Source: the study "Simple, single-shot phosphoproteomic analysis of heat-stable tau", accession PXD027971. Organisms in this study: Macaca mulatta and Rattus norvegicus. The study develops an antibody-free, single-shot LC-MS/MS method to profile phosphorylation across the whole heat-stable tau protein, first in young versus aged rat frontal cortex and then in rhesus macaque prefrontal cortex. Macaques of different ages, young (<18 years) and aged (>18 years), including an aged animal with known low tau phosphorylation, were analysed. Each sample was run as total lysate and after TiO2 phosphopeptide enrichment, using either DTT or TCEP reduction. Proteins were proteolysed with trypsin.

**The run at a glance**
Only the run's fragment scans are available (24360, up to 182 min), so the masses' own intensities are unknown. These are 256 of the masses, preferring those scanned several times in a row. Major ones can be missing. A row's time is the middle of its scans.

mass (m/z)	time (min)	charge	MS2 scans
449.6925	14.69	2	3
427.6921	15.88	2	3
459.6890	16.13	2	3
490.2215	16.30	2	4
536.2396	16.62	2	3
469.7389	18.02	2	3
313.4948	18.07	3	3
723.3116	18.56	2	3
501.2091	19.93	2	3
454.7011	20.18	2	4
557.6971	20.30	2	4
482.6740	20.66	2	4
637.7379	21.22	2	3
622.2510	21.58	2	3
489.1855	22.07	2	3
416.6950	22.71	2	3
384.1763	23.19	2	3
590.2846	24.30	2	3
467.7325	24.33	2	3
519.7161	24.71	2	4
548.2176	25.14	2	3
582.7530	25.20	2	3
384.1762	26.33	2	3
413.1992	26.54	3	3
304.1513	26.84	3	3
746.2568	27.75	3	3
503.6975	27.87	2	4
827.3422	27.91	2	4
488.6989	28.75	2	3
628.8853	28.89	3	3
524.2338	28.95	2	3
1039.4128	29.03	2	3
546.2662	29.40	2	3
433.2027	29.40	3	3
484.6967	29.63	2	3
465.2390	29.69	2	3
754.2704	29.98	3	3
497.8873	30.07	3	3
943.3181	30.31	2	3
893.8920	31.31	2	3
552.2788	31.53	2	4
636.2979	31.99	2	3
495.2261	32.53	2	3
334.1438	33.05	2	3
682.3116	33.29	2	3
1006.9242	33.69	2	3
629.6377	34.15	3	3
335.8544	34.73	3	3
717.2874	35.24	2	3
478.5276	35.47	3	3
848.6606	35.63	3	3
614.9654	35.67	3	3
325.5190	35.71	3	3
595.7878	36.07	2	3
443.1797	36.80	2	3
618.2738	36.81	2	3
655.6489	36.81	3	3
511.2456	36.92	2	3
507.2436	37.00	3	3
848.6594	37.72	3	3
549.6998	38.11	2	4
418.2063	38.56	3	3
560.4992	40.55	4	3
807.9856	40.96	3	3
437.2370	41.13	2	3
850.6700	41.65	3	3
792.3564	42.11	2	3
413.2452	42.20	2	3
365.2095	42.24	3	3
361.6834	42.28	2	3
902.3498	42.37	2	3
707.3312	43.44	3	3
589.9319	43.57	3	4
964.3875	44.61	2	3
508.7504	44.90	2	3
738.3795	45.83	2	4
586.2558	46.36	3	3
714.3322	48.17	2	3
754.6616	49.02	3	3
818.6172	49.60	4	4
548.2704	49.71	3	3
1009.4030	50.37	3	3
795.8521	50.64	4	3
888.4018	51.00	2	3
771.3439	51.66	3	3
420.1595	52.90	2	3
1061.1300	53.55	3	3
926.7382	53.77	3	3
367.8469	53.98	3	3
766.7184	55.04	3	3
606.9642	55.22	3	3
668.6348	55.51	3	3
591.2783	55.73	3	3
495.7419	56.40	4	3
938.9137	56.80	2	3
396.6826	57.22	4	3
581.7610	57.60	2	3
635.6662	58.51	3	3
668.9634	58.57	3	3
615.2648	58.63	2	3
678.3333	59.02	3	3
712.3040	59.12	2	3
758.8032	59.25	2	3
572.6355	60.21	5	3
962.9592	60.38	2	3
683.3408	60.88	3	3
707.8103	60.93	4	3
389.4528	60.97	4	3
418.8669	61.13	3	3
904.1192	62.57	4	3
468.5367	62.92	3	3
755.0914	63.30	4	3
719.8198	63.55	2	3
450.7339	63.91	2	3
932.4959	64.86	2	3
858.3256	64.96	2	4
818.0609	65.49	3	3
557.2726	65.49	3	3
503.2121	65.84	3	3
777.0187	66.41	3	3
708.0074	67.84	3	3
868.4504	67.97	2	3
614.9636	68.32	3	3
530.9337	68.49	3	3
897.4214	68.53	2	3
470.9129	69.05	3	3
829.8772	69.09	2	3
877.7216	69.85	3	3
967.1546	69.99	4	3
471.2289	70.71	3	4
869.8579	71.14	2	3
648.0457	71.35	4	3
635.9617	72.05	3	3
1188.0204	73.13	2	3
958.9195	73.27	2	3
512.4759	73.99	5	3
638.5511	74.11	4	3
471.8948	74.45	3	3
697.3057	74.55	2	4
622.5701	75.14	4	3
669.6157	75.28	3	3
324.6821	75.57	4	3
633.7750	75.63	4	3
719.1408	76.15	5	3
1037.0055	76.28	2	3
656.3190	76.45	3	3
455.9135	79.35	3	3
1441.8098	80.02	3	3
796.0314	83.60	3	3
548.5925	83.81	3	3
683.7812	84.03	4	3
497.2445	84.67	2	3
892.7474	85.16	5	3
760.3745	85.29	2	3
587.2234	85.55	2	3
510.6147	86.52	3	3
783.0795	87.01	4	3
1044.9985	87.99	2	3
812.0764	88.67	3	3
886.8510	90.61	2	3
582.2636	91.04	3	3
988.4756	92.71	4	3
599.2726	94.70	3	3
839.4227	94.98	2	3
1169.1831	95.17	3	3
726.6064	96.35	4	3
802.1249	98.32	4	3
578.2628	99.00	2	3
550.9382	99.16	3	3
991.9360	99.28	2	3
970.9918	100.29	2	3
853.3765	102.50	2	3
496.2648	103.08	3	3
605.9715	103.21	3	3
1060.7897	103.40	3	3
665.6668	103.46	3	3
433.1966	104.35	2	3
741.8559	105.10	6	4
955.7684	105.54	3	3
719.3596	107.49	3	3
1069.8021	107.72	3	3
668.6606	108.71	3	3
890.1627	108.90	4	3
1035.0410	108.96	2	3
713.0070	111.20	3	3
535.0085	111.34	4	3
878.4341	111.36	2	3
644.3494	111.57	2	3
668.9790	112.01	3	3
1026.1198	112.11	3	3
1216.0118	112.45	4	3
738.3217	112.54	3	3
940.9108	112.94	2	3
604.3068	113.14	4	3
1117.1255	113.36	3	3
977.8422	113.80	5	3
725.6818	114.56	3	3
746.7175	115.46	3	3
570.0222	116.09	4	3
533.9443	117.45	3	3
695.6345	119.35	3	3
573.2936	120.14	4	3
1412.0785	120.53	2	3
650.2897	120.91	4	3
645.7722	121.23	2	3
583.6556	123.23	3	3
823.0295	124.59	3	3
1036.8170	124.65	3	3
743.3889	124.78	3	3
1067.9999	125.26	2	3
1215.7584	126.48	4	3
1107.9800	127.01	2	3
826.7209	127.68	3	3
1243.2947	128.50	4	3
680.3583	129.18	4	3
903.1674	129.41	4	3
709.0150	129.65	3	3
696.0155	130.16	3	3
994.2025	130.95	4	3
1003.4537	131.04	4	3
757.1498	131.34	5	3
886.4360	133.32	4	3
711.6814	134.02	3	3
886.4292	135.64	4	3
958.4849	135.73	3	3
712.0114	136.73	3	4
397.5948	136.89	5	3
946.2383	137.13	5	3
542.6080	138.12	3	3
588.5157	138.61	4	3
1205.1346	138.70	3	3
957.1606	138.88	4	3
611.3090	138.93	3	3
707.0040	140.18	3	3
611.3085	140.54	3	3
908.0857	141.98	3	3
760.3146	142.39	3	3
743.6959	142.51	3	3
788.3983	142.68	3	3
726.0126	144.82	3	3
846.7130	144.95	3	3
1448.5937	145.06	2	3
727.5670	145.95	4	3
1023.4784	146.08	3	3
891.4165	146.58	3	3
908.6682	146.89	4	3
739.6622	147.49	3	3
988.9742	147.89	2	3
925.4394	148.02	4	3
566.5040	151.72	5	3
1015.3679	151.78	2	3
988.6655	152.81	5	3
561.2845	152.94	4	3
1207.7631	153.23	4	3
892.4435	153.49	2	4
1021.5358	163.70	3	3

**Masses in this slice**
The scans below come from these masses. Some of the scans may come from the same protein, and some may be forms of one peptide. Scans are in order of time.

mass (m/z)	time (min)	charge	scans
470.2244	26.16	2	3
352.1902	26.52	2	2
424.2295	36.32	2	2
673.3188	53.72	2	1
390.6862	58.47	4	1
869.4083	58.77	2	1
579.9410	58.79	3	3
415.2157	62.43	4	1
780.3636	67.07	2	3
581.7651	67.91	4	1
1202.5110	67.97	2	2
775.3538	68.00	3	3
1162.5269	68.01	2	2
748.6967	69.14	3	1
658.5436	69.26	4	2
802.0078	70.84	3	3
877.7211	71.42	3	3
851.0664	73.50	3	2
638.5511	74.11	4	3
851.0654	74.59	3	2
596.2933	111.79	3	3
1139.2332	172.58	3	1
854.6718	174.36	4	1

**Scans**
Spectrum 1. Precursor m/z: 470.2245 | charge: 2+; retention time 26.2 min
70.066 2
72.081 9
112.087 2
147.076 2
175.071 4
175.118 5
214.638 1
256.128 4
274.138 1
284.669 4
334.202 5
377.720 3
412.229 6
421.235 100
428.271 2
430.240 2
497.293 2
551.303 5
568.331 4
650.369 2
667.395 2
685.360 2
Assignments: imm. P = 70.066, imm. V = 72.081, imm. R-NH3 = 112.087, a2 = 147.076, b2 = 175.071, y1 = 175.118, b3-H2O = 256.128, b3 = 274.138, y5-H3PO4++ = 284.669, y6-H3PO4++ = 334.202, y7-H3PO4++ = 377.720, precursor-H3PO4++ = 421.235, y3 = 428.271, y4-H3PO4 = 497.293, y5-H3PO4 = 568.331, y6-H3PO4 = 667.395
Peptide: SSVAS[+79.9663]PRR
Estimated confidence: 99%

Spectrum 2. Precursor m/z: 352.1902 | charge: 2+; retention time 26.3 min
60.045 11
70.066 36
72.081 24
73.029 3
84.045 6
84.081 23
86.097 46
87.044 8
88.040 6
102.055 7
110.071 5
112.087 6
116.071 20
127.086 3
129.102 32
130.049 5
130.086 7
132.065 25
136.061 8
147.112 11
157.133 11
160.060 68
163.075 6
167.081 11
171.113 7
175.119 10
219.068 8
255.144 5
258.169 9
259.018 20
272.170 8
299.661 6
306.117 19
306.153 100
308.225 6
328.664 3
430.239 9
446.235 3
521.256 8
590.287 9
Assignments: a1 = 60.045, imm. P = 70.066, imm. V = 72.081, imm. R-NH3 = 112.087, y1 = 175.119, y2-NH3 = 255.144, y2 = 272.170, y4 = 430.239
Peptide: SSVASPR
Estimated confidence: 70%

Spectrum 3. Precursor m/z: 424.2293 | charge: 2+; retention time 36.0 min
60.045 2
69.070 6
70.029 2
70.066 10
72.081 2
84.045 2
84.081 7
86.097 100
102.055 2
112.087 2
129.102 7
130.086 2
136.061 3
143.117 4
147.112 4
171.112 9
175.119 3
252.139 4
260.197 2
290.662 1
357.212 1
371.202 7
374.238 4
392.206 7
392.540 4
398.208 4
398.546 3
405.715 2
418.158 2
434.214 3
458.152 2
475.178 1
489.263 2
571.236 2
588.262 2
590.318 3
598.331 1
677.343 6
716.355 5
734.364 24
Assignments: imm. S = 60.045, imm. K-NH3 = 84.081, imm. L/I = 86.097, y1-H2O = 129.102, y1-NH3 = 130.086, a2 = 143.117, y1 = 147.112, b2 = 171.112, y2 = 260.197, y3-NH3 = 357.212, y3 = 374.238, int. STDN = 418.158, y4 = 489.263, b6-NH3 = 571.236, b6 = 588.262, y5 = 590.318, y6 = 677.343, y7-H2O = 716.355, y7 = 734.364
Peptide: IGSTDNIK
Estimated confidence: 99%

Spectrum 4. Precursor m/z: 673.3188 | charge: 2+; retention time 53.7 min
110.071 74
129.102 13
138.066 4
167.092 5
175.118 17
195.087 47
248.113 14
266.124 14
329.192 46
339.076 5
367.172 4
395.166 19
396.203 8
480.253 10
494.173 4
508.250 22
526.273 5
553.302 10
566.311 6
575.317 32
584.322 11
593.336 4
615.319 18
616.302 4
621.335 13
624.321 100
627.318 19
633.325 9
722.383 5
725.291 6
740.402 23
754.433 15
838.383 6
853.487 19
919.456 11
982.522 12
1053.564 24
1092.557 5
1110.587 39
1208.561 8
Assignments: imm. H = 110.071, a2 = 167.092, y1 = 175.118, b2 = 195.087, b3-H2O = 248.113, b3 = 266.124, y3 = 329.192, a4 = 367.172, b4 = 395.166, a5 = 480.253, b5 = 508.250, y5-H3PO4 = 526.273, a6 = 593.336, b6 = 621.335, precursor-H3PO4++ = 624.321, y6-H3PO4 = 627.318, b7 = 722.383, y6 = 725.291, y7-H3PO4 = 740.402, y7 = 838.383, y8-H3PO4 = 853.487, b9-H3PO4 = 919.456, y9-H3PO4 = 982.522, y10-H3PO4 = 1053.564, y11-H3PO4 = 1110.587, y11 = 1208.561
Peptide: HGAEIITQS[+79.9663]PGR
Estimated confidence: 99%

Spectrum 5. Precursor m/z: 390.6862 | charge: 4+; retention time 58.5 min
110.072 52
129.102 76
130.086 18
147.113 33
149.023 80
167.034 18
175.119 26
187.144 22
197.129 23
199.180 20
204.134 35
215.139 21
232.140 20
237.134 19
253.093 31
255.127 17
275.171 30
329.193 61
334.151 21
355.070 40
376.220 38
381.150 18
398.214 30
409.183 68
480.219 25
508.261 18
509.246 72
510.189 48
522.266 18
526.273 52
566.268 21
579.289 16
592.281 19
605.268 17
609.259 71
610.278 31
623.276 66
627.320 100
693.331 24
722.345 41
Relative to scan 4, this peptide measures about 214.09 Da heavier. Shared peaks include that scan's y1 and y3. Shifted by that mass: scan 4's b2 to 409.183 (b4 here), b3 to 480.219 (b5 here), b4 to 609.259 (b6 here), b5 to 722.345 (b7 here).
Assignments: imm. H = 110.072, y1 = 175.119, y2 = 232.140, y3 = 329.193, b3-H2O = 334.151, int. DHGA = 381.150, y4-H3PO4 = 398.214, b4 = 409.183, b5 = 480.219, y5-H3PO4 = 526.273, b6 = 609.259, y6-H3PO4 = 627.320, b7 = 722.345
Peptide: VDHGAEIITQS[+79.9663]PGR
Estimated confidence: 98%

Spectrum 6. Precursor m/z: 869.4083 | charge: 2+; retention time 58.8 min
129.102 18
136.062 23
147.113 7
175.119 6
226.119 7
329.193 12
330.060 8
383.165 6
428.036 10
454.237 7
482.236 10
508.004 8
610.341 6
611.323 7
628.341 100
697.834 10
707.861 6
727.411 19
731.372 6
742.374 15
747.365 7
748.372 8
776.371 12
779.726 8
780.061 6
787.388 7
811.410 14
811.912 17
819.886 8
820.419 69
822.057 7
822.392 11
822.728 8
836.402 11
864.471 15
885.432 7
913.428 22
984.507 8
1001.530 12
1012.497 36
Assignments: a2 = 129.102, y1 = 147.113, b3-H3PO4 = 226.119, int. PGGGN = 383.165, int. PGGGNV = 482.236, y7 = 628.341, b15-H3PO4++ = 697.834, y14++ = 707.861, y8 = 727.411, y15-H3PO4++ = 742.374, b16-H3PO4++ = 747.365, b8-H3PO4 = 776.371, precursor-H3PO4++ = 820.419, y9 = 864.471, b9-H3PO4 = 913.428, y10-NH3 = 984.507, y10 = 1001.530, b10-H3PO4 = 1012.497
Peptide: VGS[+79.9663]LDNAHHVPGGGNVK
Estimated confidence: 99%

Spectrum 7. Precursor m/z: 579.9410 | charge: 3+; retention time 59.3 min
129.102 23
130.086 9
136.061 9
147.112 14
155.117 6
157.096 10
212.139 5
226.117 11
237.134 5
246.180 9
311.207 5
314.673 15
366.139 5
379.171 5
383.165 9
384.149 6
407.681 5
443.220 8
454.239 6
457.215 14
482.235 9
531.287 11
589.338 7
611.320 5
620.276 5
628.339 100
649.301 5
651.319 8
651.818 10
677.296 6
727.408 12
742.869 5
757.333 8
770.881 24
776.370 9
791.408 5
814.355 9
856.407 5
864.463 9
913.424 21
Same neutral mass as scan 6, at another charge. Recurring here: that scan's y1, y7, y8 and y9.
Assignments: a2 = 129.102, y1-NH3 = 130.086, y1 = 147.112, b2 = 157.096, b3-H3PO4 = 226.117, int. HV = 237.134, y2 = 246.180, y7++ = 314.673, int. PGGGN = 383.165, b9-H3PO4++ = 457.215, int. PGGGNV = 482.235, y6 = 531.287, y7 = 628.339, y13++ = 651.319, y13++ M+1 = 651.818, y8 = 727.408, y16-H3PO4++ = 770.881, b8-H3PO4 = 776.370, y9 = 864.463, b9-H3PO4 = 913.424
Peptide: VGS[+79.9663]LDNAHHVPGGGNVK
Estimated confidence: 99%

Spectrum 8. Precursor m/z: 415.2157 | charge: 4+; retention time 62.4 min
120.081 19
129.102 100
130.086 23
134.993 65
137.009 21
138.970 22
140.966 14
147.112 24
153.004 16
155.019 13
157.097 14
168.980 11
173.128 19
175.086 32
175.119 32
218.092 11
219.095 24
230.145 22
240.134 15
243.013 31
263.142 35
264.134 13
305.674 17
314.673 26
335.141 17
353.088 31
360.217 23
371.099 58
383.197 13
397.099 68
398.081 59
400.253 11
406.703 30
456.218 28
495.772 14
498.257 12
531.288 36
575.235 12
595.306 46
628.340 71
Relative to scan 7, this peptide measures about 79.97 Da lighter. Recurring here: scan 7's b2, y1, y6, y7 and y7++.
Assignments: a2 = 129.102, y1-NH3 = 130.086, y1 = 147.112, b2 = 157.097, y7++ = 314.673, y6 = 531.288, y7 = 628.340
Peptide: VGSLDNAHHVPGGGNVK
Estimated confidence: 90%

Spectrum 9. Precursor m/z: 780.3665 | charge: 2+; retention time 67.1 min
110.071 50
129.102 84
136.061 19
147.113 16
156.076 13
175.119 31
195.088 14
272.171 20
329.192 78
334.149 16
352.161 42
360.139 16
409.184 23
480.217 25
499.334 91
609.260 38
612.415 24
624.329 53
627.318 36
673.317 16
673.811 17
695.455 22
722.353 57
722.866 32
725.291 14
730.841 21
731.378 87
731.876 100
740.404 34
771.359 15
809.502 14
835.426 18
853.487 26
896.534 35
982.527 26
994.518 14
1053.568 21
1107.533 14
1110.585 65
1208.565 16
The same neutral mass as scan 5, at another charge, but 9 min later. Shared peaks include that scan's b4, b5, b6, b7, y1 and y3.
Assignments: imm. H = 110.071, y1 = 175.119, int. HG = 195.088, y3 = 329.192, b3-H2O = 334.149, b3 = 352.161, b4 = 409.184, b5 = 480.217, b6 = 609.260, y12-H3PO4++ = 624.329, y6-H3PO4 = 627.318, y12++ = 673.317, b7 = 722.353, y6 = 725.291, y13++ = 730.841, precursor-H3PO4++ = 731.378, precursor-H3PO4++ M+1 = 731.876, y7-H3PO4 = 740.404, precursor-H2O++ = 771.359, b8 = 835.426, y8-H3PO4 = 853.487, y9-H3PO4 = 982.527, y10-H3PO4 = 1053.568, y11-H3PO4 = 1110.585, y11 = 1208.565
Peptide: VDHGAEIITQS[+79.9663]PGR
Estimated confidence: 95%

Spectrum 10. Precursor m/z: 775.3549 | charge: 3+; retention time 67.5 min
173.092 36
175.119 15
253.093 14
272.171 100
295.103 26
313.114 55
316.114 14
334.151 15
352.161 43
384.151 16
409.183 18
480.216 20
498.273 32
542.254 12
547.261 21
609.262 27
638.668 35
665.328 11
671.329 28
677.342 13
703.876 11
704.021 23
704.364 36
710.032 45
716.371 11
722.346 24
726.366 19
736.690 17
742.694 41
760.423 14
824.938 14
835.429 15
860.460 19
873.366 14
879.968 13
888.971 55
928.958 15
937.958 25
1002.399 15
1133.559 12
Relative to scan 9, this peptide measures about 764.32 Da heavier. Recurring here: scan 9's b3, b4, b5, b6, b7, b8 and y1.
Assignments: y1 = 175.119, int. DH = 253.093, y2 = 272.171, b3-H2O = 334.151, b3 = 352.161, b4 = 409.183, b5 = 480.216, y10-H3PO4++ = 498.273, y10++ = 547.261, b6 = 609.262, b7 = 722.346, precursor-H3PO4+++ = 742.694, b8 = 835.429, y18-H3PO4++ = 937.958, b11-H3PO4 = 1133.559
Peptide: VDHGAEIITQS[+79.9663]PGRSSVAS[+79.9663]PR
Estimated confidence: 65%
Also possible: VDHGAEIITQS[+79.9663]PGRSS[+79.9663]VASPR - 10%; VDHGAEIITQS[+79.9663]PGRS[+79.9663]SVASPR - 10%
Too few site-determining ions to place the modification firmly.

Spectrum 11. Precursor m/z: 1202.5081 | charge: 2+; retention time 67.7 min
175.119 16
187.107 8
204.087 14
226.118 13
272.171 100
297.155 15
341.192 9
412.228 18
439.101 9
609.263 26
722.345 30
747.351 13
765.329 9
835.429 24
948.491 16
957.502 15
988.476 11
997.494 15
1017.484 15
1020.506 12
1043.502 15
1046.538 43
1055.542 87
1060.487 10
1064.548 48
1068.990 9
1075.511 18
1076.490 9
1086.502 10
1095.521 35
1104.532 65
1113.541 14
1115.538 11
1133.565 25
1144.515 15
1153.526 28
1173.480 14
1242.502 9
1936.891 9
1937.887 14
Against scan 9, the neutral mass is about 844.28 Da heavier. The peaks in common include that scan's b6, b7, b8 and y1. Moved by the same mass: that scan's y3 to 1173.480 (y10 here).
Assignments: y1 = 175.119, a2 = 187.107, y2 = 272.171, y3-H3PO4 = 341.192, y4-H3PO4 = 412.228, b6 = 609.263, b7 = 722.345, y7-H3PO4 = 765.329, b8 = 835.429, y10-H3PO4 = 1075.511, b11-H3PO4 = 1133.565, precursor-H3PO4++ = 1153.526, y10 = 1173.480, y11-H3PO4 = 1242.502
Peptide: VDHGAEIITQS[+79.9663]PGRS[+79.9663]SVAS[+79.9663]PR
Estimated confidence: 60%
Also possible: VDHGAEIITQS[+79.9663]PGRSS[+79.9663]VAS[+79.9663]PR - 35%
Too few site-determining ions to place the modification firmly.

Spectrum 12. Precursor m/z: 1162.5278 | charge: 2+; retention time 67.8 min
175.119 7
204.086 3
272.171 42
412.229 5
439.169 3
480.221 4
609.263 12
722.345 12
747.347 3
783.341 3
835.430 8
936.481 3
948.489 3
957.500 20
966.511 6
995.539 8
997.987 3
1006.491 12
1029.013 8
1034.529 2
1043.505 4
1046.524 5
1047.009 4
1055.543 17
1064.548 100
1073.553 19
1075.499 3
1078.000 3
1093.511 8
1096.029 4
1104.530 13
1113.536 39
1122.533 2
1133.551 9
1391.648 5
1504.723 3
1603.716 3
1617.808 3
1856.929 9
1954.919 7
Relative to scan 9, the neutral mass is about 764.32 Da heavier. Recurring here: scan 9's b5, b6, b7, b8 and y1. Shifted by that mass: that scan's y3 to 1093.511 (y10 here).
Assignments: y1 = 175.119, y2 = 272.171, y4-H3PO4 = 412.229, y3 = 439.169, b5 = 480.221, b6 = 609.263, b7 = 722.345, y7 = 783.341, b8 = 835.430, b9 = 936.481, y10-H3PO4 = 995.539, y19-H3PO4++ = 1006.491, b10-H2O = 1046.524, b10 = 1064.548, y10-H2O = 1075.499, y10 = 1093.511, precursor-H3PO4++ = 1113.536, b11-H3PO4 = 1133.551, y13-H3PO4 = 1391.648, y14-H3PO4 = 1504.723, b16-H3PO4 = 1617.808, b19-H3PO4 = 1954.919
Peptide: VDHGAEIITQS[+79.9663]PGRSSVAS[+79.9663]PR
Estimated confidence: 98%

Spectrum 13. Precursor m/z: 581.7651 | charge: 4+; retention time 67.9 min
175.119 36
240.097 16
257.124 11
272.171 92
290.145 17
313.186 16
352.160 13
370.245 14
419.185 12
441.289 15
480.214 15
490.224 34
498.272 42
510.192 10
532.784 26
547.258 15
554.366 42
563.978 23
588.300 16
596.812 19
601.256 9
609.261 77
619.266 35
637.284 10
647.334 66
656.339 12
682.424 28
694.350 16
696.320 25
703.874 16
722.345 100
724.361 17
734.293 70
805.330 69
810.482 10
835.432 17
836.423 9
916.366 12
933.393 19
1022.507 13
The same neutral mass as scan 12, in a different charge state and at about the same time. The peaks in common include that scan's b5, b6, b7, b8, y1 and y2.
Assignments: y1 = 175.119, y2 = 272.171, b3 = 352.160, b5 = 480.214, y9-NH3++ = 490.224, y10-H3PO4++ = 498.272, int. ITQS[+79.9663] = 510.192, y10++ = 547.258, b6 = 609.261, a7 = 694.350, b7 = 722.345, b8 = 835.432
Peptide: VDHGAEIITQS[+79.9663]PGRSSVAS[+79.9663]PR
Estimated confidence: 65%
Also possible: VDHGAEIIT[+79.9663]QSPGRSSVAS[+79.9663]PR - 10%; VDHGAEIITQS[+79.9663]PGRSS[+79.9663]VASPR - 5%
Too few site-determining ions to place the modification firmly.

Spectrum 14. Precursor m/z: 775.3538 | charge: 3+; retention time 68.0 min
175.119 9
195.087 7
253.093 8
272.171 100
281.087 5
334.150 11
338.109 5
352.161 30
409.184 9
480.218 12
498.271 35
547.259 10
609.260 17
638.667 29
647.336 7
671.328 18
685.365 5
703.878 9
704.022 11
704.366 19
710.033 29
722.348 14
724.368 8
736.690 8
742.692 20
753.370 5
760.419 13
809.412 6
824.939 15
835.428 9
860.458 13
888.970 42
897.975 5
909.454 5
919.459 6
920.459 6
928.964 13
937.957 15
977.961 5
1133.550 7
The same neutral mass as scan 12, at another charge and at about the same time. Shared peaks include that scan's b5, b6, b7, b8, y1 and y2.
Assignments: y1 = 175.119, int. HG = 195.087, int. DH = 253.093, y2 = 272.171, b3-H2O = 334.150, int. VAS[+79.9663] = 338.109, b3 = 352.161, b4 = 409.184, b5 = 480.218, y10-H3PO4++ = 498.271, y10++ = 547.259, b6 = 609.260, y7-H3PO4 = 685.365, b7 = 722.348, precursor-H3PO4+++ = 742.692, b8 = 835.428, y17-H3PO4++ = 909.454, y18-H3PO4++ = 937.957, b19-H3PO4++ = 977.961, b11-H3PO4 = 1133.550
Peptide: VDHGAEIITQS[+79.9663]PGRSSVAS[+79.9663]PR
Estimated confidence: 80%
Also possible: VDHGAEIITQS[+79.9663]PGRS[+79.9663]SVASPR - 5%; VDHGAEIITQS[+79.9663]PGRSS[+79.9663]VASPR - 5%; VDHGAEIIT[+79.9663]QSPGRSSVAS[+79.9663]PR - 5%
Too few site-determining ions to place the modification firmly.

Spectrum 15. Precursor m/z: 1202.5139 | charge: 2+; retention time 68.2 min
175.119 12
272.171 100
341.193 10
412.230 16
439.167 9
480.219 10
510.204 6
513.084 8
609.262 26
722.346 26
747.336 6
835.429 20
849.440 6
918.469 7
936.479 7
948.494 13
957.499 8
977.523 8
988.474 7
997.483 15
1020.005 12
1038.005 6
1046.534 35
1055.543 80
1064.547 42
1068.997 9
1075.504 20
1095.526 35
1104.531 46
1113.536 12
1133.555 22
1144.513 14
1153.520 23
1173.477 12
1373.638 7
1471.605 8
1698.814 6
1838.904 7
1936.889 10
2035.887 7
Assignments: nothing assigned
Peptide: no reliable match

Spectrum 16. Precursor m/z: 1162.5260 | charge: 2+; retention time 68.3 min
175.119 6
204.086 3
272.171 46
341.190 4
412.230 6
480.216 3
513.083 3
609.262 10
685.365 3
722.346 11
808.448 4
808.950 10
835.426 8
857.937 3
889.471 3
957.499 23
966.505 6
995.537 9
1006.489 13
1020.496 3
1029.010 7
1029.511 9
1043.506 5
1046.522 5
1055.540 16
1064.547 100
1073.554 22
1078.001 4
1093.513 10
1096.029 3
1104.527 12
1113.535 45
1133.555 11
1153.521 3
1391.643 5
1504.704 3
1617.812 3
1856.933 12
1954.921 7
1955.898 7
Same precursor as scan 12. The peaks in common include that scan's b5, b6, b7, b8, y1, y2 and y10.
Assignments: y1 = 175.119, y2 = 272.171, y3-H3PO4 = 341.190, y4-H3PO4 = 412.230, b5 = 480.216, b6 = 609.262, y7-H3PO4 = 685.365, b7 = 722.346, b8 = 835.426, y10-H3PO4 = 995.537, y19-H3PO4++ = 1006.489, b10-H2O = 1046.522, y10 = 1093.513, precursor-H3PO4++ = 1113.535, b11-H3PO4 = 1133.555, precursor-H2O++ = 1153.521, y13-H3PO4 = 1391.643
Peptide: VDHGAEIITQS[+79.9663]PGRSSVAS[+79.9663]PR
Estimated confidence: 90%
Also possible: VDHGAEIIT[+79.9663]QSPGRSSVAS[+79.9663]PR - 5%
Too few site-determining ions to place the modification firmly.

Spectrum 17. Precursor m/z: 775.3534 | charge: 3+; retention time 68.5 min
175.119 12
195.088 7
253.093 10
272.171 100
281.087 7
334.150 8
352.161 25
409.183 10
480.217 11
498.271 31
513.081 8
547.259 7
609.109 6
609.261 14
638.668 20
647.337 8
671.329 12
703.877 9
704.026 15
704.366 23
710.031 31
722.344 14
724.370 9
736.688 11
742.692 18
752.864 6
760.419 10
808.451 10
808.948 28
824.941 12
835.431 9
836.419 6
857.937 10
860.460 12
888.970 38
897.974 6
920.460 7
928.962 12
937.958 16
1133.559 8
The same neutral mass as scan 16, in a different charge state and at about the same time. Recurring here: scan 16's b5, b6, b7, b8, y1 and y2.
Assignments: y1 = 175.119, int. HG = 195.088, int. DH = 253.093, y2 = 272.171, b3-H2O = 334.150, b3 = 352.161, b4 = 409.183, b5 = 480.217, y10-H3PO4++ = 498.271, y10++ = 547.259, b6 = 609.261, b7 = 722.344, precursor-H3PO4+++ = 742.692, y14-H3PO4++ = 752.864, b8 = 835.431, y18-H3PO4++ = 937.958, b11-H3PO4 = 1133.559
Peptide: VDHGAEIITQS[+79.9663]PGRSSVAS[+79.9663]PR
Estimated confidence: 70%
Also possible: VDHGAEIIT[+79.9663]QSPGRSSVAS[+79.9663]PR - 5%; VDHGAEIITQS[+79.9663]PGRS[+79.9663]SVASPR - 5%; VDHGAEIITQS[+79.9663]PGRSS[+79.9663]VASPR - 5%
Too few site-determining ions to place the modification firmly.

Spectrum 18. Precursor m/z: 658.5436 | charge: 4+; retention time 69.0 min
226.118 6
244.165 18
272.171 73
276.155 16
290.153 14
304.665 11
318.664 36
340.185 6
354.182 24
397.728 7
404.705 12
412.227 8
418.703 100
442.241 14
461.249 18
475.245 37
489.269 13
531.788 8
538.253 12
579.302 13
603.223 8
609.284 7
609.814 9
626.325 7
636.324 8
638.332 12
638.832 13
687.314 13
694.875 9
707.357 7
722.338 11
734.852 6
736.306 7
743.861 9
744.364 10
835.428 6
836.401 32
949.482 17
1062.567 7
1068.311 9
Assignments: y2 = 272.171, b5++ = 290.153, b6++ = 318.664, b7++ = 354.182, y4-H3PO4 = 412.227, b8++ = 418.703, b4 = 442.241, b9++ = 475.245, b10++ = 531.788, b15+++ = 538.253, b5 = 579.302, b6 = 636.324, b7 = 707.357, y13-H3PO4++ = 736.306, b8 = 836.401, b9 = 949.482, b10 = 1062.567
Peptide: ARVDHGAEIITQS[+79.9663]PGRSS[+79.9663]VAS[+79.9663]PR
Estimated confidence: 45%
Also possible: ARVDHGAEIITQS[+79.9663]PGRS[+79.9663]SVAS[+79.9663]PR - 40%; ARVDHGAEIIT[+79.9663]QSPGRSS[+79.9663]VAS[+79.9663]PR - 5%; ARVDHGAEIIT[+79.9663]QSPGRS[+79.9663]SVAS[+79.9663]PR - 5%
Too few site-determining ions to place the modification firmly.

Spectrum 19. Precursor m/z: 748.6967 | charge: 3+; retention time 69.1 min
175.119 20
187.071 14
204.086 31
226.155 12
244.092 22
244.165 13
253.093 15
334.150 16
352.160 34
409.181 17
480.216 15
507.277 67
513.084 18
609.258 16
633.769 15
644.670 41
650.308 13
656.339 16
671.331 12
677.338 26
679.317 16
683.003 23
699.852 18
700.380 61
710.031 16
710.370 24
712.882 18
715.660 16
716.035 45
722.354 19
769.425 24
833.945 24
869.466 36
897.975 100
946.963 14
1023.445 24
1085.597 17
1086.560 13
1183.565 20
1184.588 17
Compared with scan 16, this peptide measures about 79.97 Da lighter. Recurring here: that scan's b5, b6, b7 and y1.
Assignments: y1 = 175.119, int. DH = 253.093, b3-H2O = 334.150, b3 = 352.160, b4 = 409.181, b5 = 480.216, y10++ = 507.277, b6 = 609.258, y13-H3PO4++ = 656.339, y14-H3PO4++ = 712.882, precursor-H3PO4+++ = 716.035, b7 = 722.354, y15-H3PO4++ = 769.425, y16-H3PO4++ = 833.945, y17-H3PO4++ = 869.466, y18-H3PO4++ = 897.975, y18++ = 946.963
Peptide: VDHGAEIITQS[+79.9663]PGRSSVASPR
Estimated confidence: 75%
Also possible: VDHGAEIIT[+79.9663]QSPGRSSVASPR - 10%
Too few site-determining ions to place the modification firmly.

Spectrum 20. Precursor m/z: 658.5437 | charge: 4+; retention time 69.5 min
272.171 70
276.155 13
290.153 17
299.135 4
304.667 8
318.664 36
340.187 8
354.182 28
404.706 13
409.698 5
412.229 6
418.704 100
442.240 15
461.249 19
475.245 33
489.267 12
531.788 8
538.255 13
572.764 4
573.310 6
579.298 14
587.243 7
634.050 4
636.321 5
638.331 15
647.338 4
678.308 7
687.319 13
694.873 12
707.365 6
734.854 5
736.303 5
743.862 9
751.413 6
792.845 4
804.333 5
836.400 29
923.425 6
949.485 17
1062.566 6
Assignments: y2 = 272.171, b5++ = 290.153, b6++ = 318.664, b7++ = 354.182, b8-H2O++ = 409.698, y4-H3PO4 = 412.229, b8++ = 418.704, b4 = 442.240, b9++ = 475.245, b10++ = 531.788, b15+++ = 538.255, b11-H2O++ = 573.310, b5 = 579.298, y10++ = 587.243, precursor-H3PO4++++ = 634.050, b6 = 636.321, y13-H3PO4++ = 736.303, y14-H3PO4++ = 792.845, b8 = 836.400, b9 = 949.485, b10 = 1062.566
Peptide: ARVDHGAEIITQS[+79.9663]PGRSS[+79.9663]VAS[+79.9663]PR
Estimated confidence: 40%
Also possible: ARVDHGAEIITQS[+79.9663]PGRS[+79.9663]SVAS[+79.9663]PR - 35%; ARVDHGAEIIT[+79.9663]QSPGRSS[+79.9663]VAS[+79.9663]PR - 10%; ARVDHGAEIIT[+79.9663]QSPGRS[+79.9663]SVAS[+79.9663]PR - 10%
Too few site-determining ions to place the modification firmly.

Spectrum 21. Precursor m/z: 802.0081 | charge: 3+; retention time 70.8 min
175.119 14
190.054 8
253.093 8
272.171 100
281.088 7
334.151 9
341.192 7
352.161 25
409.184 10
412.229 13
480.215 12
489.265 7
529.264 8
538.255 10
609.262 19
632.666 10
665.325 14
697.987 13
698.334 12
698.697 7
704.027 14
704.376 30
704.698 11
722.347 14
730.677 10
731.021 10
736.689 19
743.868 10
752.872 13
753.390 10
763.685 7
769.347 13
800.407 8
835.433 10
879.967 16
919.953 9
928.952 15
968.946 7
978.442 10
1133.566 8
Assignments: y1 = 175.119, int. DH = 253.093, y2 = 272.171, b3-H2O = 334.151, y3-H3PO4 = 341.192, b3 = 352.161, b4 = 409.184, y4-H3PO4 = 412.229, b5 = 480.215, y10-H3PO4++ = 538.255, b6 = 609.262, b7 = 722.347, precursor-H3PO4+++ = 769.347, b8 = 835.433, y9-H3PO4 = 978.442, b11-H3PO4 = 1133.566
Peptide: VDHGAEIITQS[+79.9663]PGRS[+79.9663]SVAS[+79.9663]PR
Estimated confidence: 50%
Also possible: VDHGAEIITQS[+79.9663]PGRSS[+79.9663]VAS[+79.9663]PR - 35%; VDHGAEIIT[+79.9663]QSPGRS[+79.9663]SVAS[+79.9663]PR - 5%
Too few site-determining ions to place the modification firmly.

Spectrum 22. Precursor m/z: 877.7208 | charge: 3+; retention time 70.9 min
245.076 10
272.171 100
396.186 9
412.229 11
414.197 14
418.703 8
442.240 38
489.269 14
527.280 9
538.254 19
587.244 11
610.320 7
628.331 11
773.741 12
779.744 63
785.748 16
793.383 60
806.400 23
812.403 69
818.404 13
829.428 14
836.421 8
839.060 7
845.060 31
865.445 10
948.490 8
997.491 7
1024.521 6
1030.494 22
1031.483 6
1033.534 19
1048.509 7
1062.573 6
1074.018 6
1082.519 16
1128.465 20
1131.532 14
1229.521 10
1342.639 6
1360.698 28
Assignments: y2 = 272.171, y4-H3PO4 = 412.229, b8++ = 418.703, b4 = 442.240, y10-H3PO4++ = 538.254, y10++ = 587.244, precursor-H3PO4+++ = 845.060, b10 = 1062.573, b13-H3PO4 = 1360.698
Peptide: ARVDHGAEIITQS[+79.9663]PGRS[+79.9663]SVAS[+79.9663]PR
Estimated confidence: 45%
Also possible: ARVDHGAEIITQS[+79.9663]PGRSS[+79.9663]VAS[+79.9663]PR - 35%
Too few site-determining ions to place the modification firmly.

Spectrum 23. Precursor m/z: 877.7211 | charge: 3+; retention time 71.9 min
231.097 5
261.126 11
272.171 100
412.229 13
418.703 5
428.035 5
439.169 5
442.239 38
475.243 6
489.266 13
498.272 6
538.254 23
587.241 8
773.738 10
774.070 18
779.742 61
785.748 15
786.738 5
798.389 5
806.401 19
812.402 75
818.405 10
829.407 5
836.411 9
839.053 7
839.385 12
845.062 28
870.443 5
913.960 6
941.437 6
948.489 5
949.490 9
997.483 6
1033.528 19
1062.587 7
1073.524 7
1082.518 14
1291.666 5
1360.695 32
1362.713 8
Assignments: y2 = 272.171, y4-H3PO4 = 412.229, b8++ = 418.703, y3 = 439.169, b4 = 442.239, b9++ = 475.243, y10-H3PO4++ = 538.254, y10++ = 587.241, b8 = 836.411, precursor-H3PO4+++ = 845.062, b9 = 949.490, b12 = 1291.666, b13-H3PO4 = 1360.695
Peptide: ARVDHGAEIITQS[+79.9663]PGRS[+79.9663]SVAS[+79.9663]PR
Estimated confidence: 50%
Also possible: ARVDHGAEIITQS[+79.9663]PGRSS[+79.9663]VAS[+79.9663]PR - 40%
Too few site-determining ions to place the modification firmly.

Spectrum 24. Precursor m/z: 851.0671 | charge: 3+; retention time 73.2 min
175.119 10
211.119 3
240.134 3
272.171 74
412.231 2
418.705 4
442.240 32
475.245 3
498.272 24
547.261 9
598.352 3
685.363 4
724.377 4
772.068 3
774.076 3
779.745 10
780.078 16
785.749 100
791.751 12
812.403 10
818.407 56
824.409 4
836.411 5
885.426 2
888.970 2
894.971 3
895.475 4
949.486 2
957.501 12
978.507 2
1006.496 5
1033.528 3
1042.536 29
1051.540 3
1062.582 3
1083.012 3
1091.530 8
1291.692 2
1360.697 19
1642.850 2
Against scan 12, this peptide measures about 227.14 Da heavier. Recurring here: scan 12's y1 and y2. Shifted by that mass: that scan's b6 to 836.411 (b8 here), b7 to 949.486 (b9 here).
Assignments: y1 = 175.119, b2-NH3 = 211.119, y2 = 272.171, y4-H3PO4 = 412.231, b8++ = 418.705, b4 = 442.240, b9++ = 475.245, y10-H3PO4++ = 498.272, y10++ = 547.261, y7-H3PO4 = 685.363, precursor-H3PO4+++ = 818.407, b8 = 836.411, b9 = 949.486, y19-H3PO4++ = 1006.496, b21-H3PO4++ = 1091.530, b13-H3PO4 = 1360.697
Peptide: ARVDHGAEIITQS[+79.9663]PGRSSVAS[+79.9663]PR
Estimated confidence: 85%

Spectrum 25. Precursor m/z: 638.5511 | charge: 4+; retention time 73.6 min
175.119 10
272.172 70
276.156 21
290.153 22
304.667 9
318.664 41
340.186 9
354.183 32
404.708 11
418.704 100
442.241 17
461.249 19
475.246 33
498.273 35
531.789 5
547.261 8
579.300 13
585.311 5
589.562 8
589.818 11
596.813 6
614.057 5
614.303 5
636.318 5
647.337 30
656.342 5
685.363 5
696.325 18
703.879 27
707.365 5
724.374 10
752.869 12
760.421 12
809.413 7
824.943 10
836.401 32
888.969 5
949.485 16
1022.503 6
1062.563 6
The same neutral mass as scan 24, at another charge and at about the same time. Recurring here: scan 24's b4, b8, b8++, b9, b9++, y1, y2 and y10++.
Assignments: y1 = 175.119, y2 = 272.172, b5++ = 290.153, b6++ = 318.664, b7++ = 354.183, b8++ = 418.704, b4 = 442.241, b9++ = 475.246, y10-H3PO4++ = 498.273, b10++ = 531.789, y10++ = 547.261, b5 = 579.300, precursor-H3PO4++++ = 614.057, precursor-H3PO4++++ M+1 = 614.303, b6 = 636.318, y7-H3PO4 = 685.363, y13-H3PO4++ = 696.325, b7 = 707.365, y14-H3PO4++ = 752.869, y15-H3PO4++ = 809.413, b8 = 836.401, b9 = 949.485, b10 = 1062.563
Peptide: ARVDHGAEIITQS[+79.9663]PGRSSVAS[+79.9663]PR
Estimated confidence: 85%
Also possible: ARVDHGAEIIT[+79.9663]QSPGRSSVAS[+79.9663]PR - 5%
Too few site-determining ions to place the modification firmly.

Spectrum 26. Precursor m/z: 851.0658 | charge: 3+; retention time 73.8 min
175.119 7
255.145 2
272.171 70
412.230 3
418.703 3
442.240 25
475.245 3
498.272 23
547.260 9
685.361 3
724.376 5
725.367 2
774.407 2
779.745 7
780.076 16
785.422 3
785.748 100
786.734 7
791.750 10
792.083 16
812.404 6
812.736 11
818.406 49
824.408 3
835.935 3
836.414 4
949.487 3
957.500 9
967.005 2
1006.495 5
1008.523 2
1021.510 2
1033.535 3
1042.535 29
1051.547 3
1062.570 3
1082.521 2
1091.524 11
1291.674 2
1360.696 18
The same neutral mass as scan 25, in a different charge state and at about the same time. Recurring here: that scan's b4, b8++, b9, b9++, b10, y1, y2 and y10++.
Assignments: y1 = 175.119, y2-NH3 = 255.145, y2 = 272.171, y4-H3PO4 = 412.230, b8++ = 418.703, b4 = 442.240, b9++ = 475.245, y10-H3PO4++ = 498.272, y10++ = 547.260, y7-H3PO4 = 685.361, precursor-H3PO4+++ = 818.406, b16-H3PO4++ = 835.935, b9 = 949.487, y19-H3PO4++ = 1006.495, b10 = 1062.570, b21-H3PO4++ = 1091.524, b12 = 1291.674, b13-H3PO4 = 1360.696
Peptide: ARVDHGAEIITQS[+79.9663]PGRSSVAS[+79.9663]PR
Estimated confidence: 85%

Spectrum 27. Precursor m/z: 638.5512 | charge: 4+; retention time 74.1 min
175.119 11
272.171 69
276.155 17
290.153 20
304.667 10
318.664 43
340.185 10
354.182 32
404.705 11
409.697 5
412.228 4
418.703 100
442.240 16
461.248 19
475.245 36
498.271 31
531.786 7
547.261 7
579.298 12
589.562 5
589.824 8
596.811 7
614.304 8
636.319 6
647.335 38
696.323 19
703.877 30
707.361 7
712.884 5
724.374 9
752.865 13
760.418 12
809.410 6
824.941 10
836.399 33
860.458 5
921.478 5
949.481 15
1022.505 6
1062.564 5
Same neutral mass as scan 26, at another charge and at about the same time. Recurring here: scan 26's b4, b8++, b9, b9++, b10, y1, y2 and y10++.
Assignments: y1 = 175.119, y2 = 272.171, b5++ = 290.153, b6++ = 318.664, b7++ = 354.182, b8-H2O++ = 409.697, y4-H3PO4 = 412.228, b8++ = 418.703, b4 = 442.240, b9++ = 475.245, y10-H3PO4++ = 498.271, b10++ = 531.786, y10++ = 547.261, b5 = 579.298, b6 = 636.319, y13-H3PO4++ = 696.323, b7 = 707.361, y14-H3PO4++ = 752.865, y15-H3PO4++ = 809.410, b8 = 836.399, b9 = 949.481, b10 = 1062.564
Peptide: ARVDHGAEIITQS[+79.9663]PGRSSVAS[+79.9663]PR
Estimated confidence: 90%
Also possible: ARVDHGAEIIT[+79.9663]QSPGRSSVAS[+79.9663]PR - 10%
Too few site-determining ions to place the modification firmly.

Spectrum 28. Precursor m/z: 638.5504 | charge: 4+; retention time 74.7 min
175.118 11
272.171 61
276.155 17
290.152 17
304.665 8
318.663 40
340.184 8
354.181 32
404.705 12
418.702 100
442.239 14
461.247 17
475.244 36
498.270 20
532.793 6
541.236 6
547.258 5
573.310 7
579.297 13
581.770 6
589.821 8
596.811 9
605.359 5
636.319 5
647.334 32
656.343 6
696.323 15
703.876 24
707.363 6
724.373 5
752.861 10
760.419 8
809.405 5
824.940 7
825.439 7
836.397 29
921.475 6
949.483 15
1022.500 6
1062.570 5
The same precursor as scan 25. Shared peaks include that scan's b8, b8++, b9, b9++, b10, y1, y2 and y10++.
Assignments: y1 = 175.118, y2 = 272.171, b5++ = 290.152, b6++ = 318.663, b7++ = 354.181, b8++ = 418.702, b4 = 442.239, b9++ = 475.244, y10-H3PO4++ = 498.270, y10++ = 547.258, b11-H2O++ = 573.310, b5 = 579.297, y11-H3PO4++ = 581.770, b6 = 636.319, y13-H3PO4++ = 696.323, y14-H3PO4++ = 752.861, y15-H3PO4++ = 809.405, b8 = 836.397, b9 = 949.483, b10 = 1062.570
Peptide: ARVDHGAEIITQS[+79.9663]PGRSSVAS[+79.9663]PR
Estimated confidence: 90%

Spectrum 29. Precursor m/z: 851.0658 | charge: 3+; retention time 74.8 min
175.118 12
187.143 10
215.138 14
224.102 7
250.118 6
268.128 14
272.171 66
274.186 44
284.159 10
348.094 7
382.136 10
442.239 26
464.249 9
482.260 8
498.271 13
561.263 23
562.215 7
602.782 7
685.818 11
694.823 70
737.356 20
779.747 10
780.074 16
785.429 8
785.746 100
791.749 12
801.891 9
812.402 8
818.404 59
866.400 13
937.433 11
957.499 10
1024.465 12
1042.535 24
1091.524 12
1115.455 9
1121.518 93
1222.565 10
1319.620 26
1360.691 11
Assignments: y1 = 175.118, y2 = 272.171, b4 = 442.239, y10-H3PO4++ = 498.271, precursor-H3PO4+++ = 818.404, b21-H3PO4++ = 1091.524, b13-H3PO4 = 1360.691
Peptide: ARVDHGAEIITQS[+79.9663]PGRSSVAS[+79.9663]PR
Estimated confidence: 45%
Also possible: ARVDHGAEIIT[+79.9663]QSPGRSSVAS[+79.9663]PR - 5%
Too few site-determining ions to place the modification firmly.

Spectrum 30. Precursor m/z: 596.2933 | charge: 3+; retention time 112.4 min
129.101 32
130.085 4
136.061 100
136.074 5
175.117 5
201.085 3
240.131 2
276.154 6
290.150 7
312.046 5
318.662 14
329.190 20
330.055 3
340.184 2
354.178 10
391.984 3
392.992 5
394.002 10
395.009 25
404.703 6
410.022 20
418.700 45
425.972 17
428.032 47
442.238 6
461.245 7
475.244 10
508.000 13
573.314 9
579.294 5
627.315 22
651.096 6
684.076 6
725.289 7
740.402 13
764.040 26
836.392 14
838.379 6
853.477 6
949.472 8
Relative to scan 9, the neutral mass is about 227.14 Da heavier. Recurring here: scan 9's y1, y3 and y6. Moved by the same mass: scan 9's b3 to 579.294 (b5 here), b6 to 836.392 (b8 here), b7 to 949.472 (b9 here).
Assignments: y1 = 175.117, b5++ = 290.150, b6++ = 318.662, y3 = 329.190, b7++ = 354.178, b8++ = 418.700, b4 = 442.238, b9++ = 475.244, b5 = 579.294, y6-H3PO4 = 627.315, y6 = 725.289, y7-H3PO4 = 740.402, b8 = 836.392, y7 = 838.379, y8-H3PO4 = 853.477, b9 = 949.472
Peptide: ARVDHGAEIITQS[+79.9663]PGR
Estimated confidence: 95%
Also possible: ARVDHGAEIIT[+79.9663]QSPGR - 5%
Too few site-determining ions to place the modification firmly.

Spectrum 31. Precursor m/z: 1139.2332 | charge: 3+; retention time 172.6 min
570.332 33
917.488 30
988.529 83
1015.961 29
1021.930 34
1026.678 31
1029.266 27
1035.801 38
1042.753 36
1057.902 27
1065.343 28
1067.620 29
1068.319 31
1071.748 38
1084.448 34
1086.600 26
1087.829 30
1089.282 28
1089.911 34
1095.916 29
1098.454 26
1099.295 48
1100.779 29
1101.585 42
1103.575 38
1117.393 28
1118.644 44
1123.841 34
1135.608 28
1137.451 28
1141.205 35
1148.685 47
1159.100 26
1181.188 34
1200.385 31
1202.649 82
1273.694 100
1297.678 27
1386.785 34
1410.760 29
Assignments: b5 = 570.332, y9 = 917.488, y10 = 988.529, y12 = 1202.649, y13 = 1273.694, b13-H3PO4 = 1297.678, y14 = 1386.785, b14-H3PO4 = 1410.760
Peptide: RLSNVSSSGS[+79.9663]INLLES[+79.9663]PQLATLAEDVTAALAK
Estimated confidence: 25%
Also possible: RLSNVSSS[+79.9663]GSINLLES[+79.9663]PQLATLAEDVTAALAK - 20%; RLSNVS[+79.9663]SSGSINLLES[+79.9663]PQLATLAEDVTAALAK - 20%; RLSNVSS[+79.9663]SGSINLLES[+79.9663]PQLATLAEDVTAALAK - 20%
Too few site-determining ions to place the modification firmly.

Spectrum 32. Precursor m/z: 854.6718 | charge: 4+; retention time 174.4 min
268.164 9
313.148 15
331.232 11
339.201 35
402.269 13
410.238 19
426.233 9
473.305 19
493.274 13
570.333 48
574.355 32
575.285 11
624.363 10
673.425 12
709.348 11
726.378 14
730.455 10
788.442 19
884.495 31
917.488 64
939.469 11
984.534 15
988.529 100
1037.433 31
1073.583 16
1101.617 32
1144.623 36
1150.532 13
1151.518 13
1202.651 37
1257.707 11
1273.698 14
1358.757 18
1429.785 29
Assignments: int. SPQ = 313.148, y3 = 331.232, int. PQL = 339.201, y4 = 402.269, int. PQLA = 410.238, int. SPQL = 426.233, y5 = 473.305, b5 = 570.333, y6 = 574.355, y7 = 673.425, b7-H3PO4 = 726.378, y8 = 788.442, y9 = 917.488, y10 = 988.529, b10-H3PO4 = 1037.433, y11 = 1101.617, b11-H3PO4 = 1150.532, y12 = 1202.651, y13 = 1273.698
Peptide: RLSNVSS[+79.9663]S[+79.9663]GSINLLESPQLATLAEDVTAALAK
Estimated confidence: 10%
Also possible: RLSNVSS[+79.9663]SGSINLLES[+79.9663]PQLATLAEDVTAALAK - 10%; RLSNVS[+79.9663]SS[+79.9663]GSINLLESPQLATLAEDVTAALAK - 10%; RLSNVS[+79.9663]SSGSINLLES[+79.9663]PQLATLAEDVTAALAK - 10%
Too few site-determining ions to place the modification firmly.

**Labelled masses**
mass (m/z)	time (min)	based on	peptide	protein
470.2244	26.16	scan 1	SSVAS[+79.9663]PRR	Microtubule-associated protein (G7N8T0)
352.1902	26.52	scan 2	SSVASPR (uncertain)	Microtubule-associated protein (G7N8T0), if the peptide is right
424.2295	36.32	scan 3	IGSTDNIK	Microtubule-associated protein (G7N8T0)
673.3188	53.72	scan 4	HGAEIITQS[+79.9663]PGR	Microtubule-associated protein (G7N8T0)
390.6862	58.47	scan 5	VDHGAEIITQS[+79.9663]PGR	Microtubule-associated protein (G7N8T0)
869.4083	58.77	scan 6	VGS[+79.9663]LDNAHHVPGGGNVK	Microtubule-associated protein (G7N8T0)
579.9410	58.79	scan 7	VGS[+79.9663]LDNAHHVPGGGNVK	Microtubule-associated protein (G7N8T0)
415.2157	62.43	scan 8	VGSLDNAHHVPGGGNVK	Microtubule-associated protein (G7N8T0)
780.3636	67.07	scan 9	VDHGAEIITQS[+79.9663]PGR	Microtubule-associated protein (G7N8T0)
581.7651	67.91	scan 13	VDHGAEIITQS[+79.9663]PGRSSVAS[+79.9663]PR (site uncertain)	Microtubule-associated protein (G7N8T0)
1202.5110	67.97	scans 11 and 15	VDHGAEIITQS[+79.9663]PGRS[+79.9663]SVAS[+79.9663]PR (site uncertain)	Microtubule-associated protein (G7N8T0)
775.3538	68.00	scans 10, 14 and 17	VDHGAEIITQS[+79.9663]PGRSSVAS[+79.9663]PR (site uncertain)	Microtubule-associated protein (G7N8T0)
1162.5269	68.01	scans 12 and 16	VDHGAEIITQS[+79.9663]PGRSSVAS[+79.9663]PR	Microtubule-associated protein (G7N8T0)
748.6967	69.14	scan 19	VDHGAEIITQS[+79.9663]PGRSSVASPR (site uncertain)	Microtubule-associated protein (G7N8T0)
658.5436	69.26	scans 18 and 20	ARVDHGAEIITQS[+79.9663]PGRSS[+79.9663]VAS[+79.9663]PR (site uncertain)	Microtubule-associated protein (G7N8T0)
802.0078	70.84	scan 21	VDHGAEIITQS[+79.9663]PGRS[+79.9663]SVAS[+79.9663]PR (site uncertain)	Microtubule-associated protein (G7N8T0)
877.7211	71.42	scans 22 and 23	ARVDHGAEIITQS[+79.9663]PGRS[+79.9663]SVAS[+79.9663]PR (site uncertain)	Microtubule-associated protein (G7N8T0)
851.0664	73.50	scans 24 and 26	ARVDHGAEIITQS[+79.9663]PGRSSVAS[+79.9663]PR	Microtubule-associated protein (G7N8T0)
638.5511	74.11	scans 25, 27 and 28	ARVDHGAEIITQS[+79.9663]PGRSSVAS[+79.9663]PR	Microtubule-associated protein (G7N8T0)
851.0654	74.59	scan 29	ARVDHGAEIITQS[+79.9663]PGRSSVAS[+79.9663]PR (only a guess)	Microtubule-associated protein (G7N8T0), if the peptide is right
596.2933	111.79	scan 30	ARVDHGAEIITQS[+79.9663]PGR (site uncertain)	Microtubule-associated protein (G7N8T0)
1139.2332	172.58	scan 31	RLSNVSSSGS[+79.9663]INLLES[+79.9663]PQLATLAEDVTAALAK (site uncertain)	Microtubule-associated protein (G7N8T0)
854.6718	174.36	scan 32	RLSNVSS[+79.9663]S[+79.9663]GSINLLESPQLATLAEDVTAALAK (only a guess)	Microtubule-associated protein (G7N8T0), if the peptide is right

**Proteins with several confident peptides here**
- Scans 1, 3, 4, 5, 6, 7, 8, 9, 10, 11, 12, 13, 14, 16, 17, 18, 19, 20, 21, 23, 24, 25, 26, 27, 28, 30 and 31: 9 peptides of Microtubule-associated protein (EGK_04746, G7N8T0). These scans cover residues 1677-1684, 1740-1756 and 1770-1824 of its 1827 residues. Scans 2, 22, 29 and 32 may belong here too.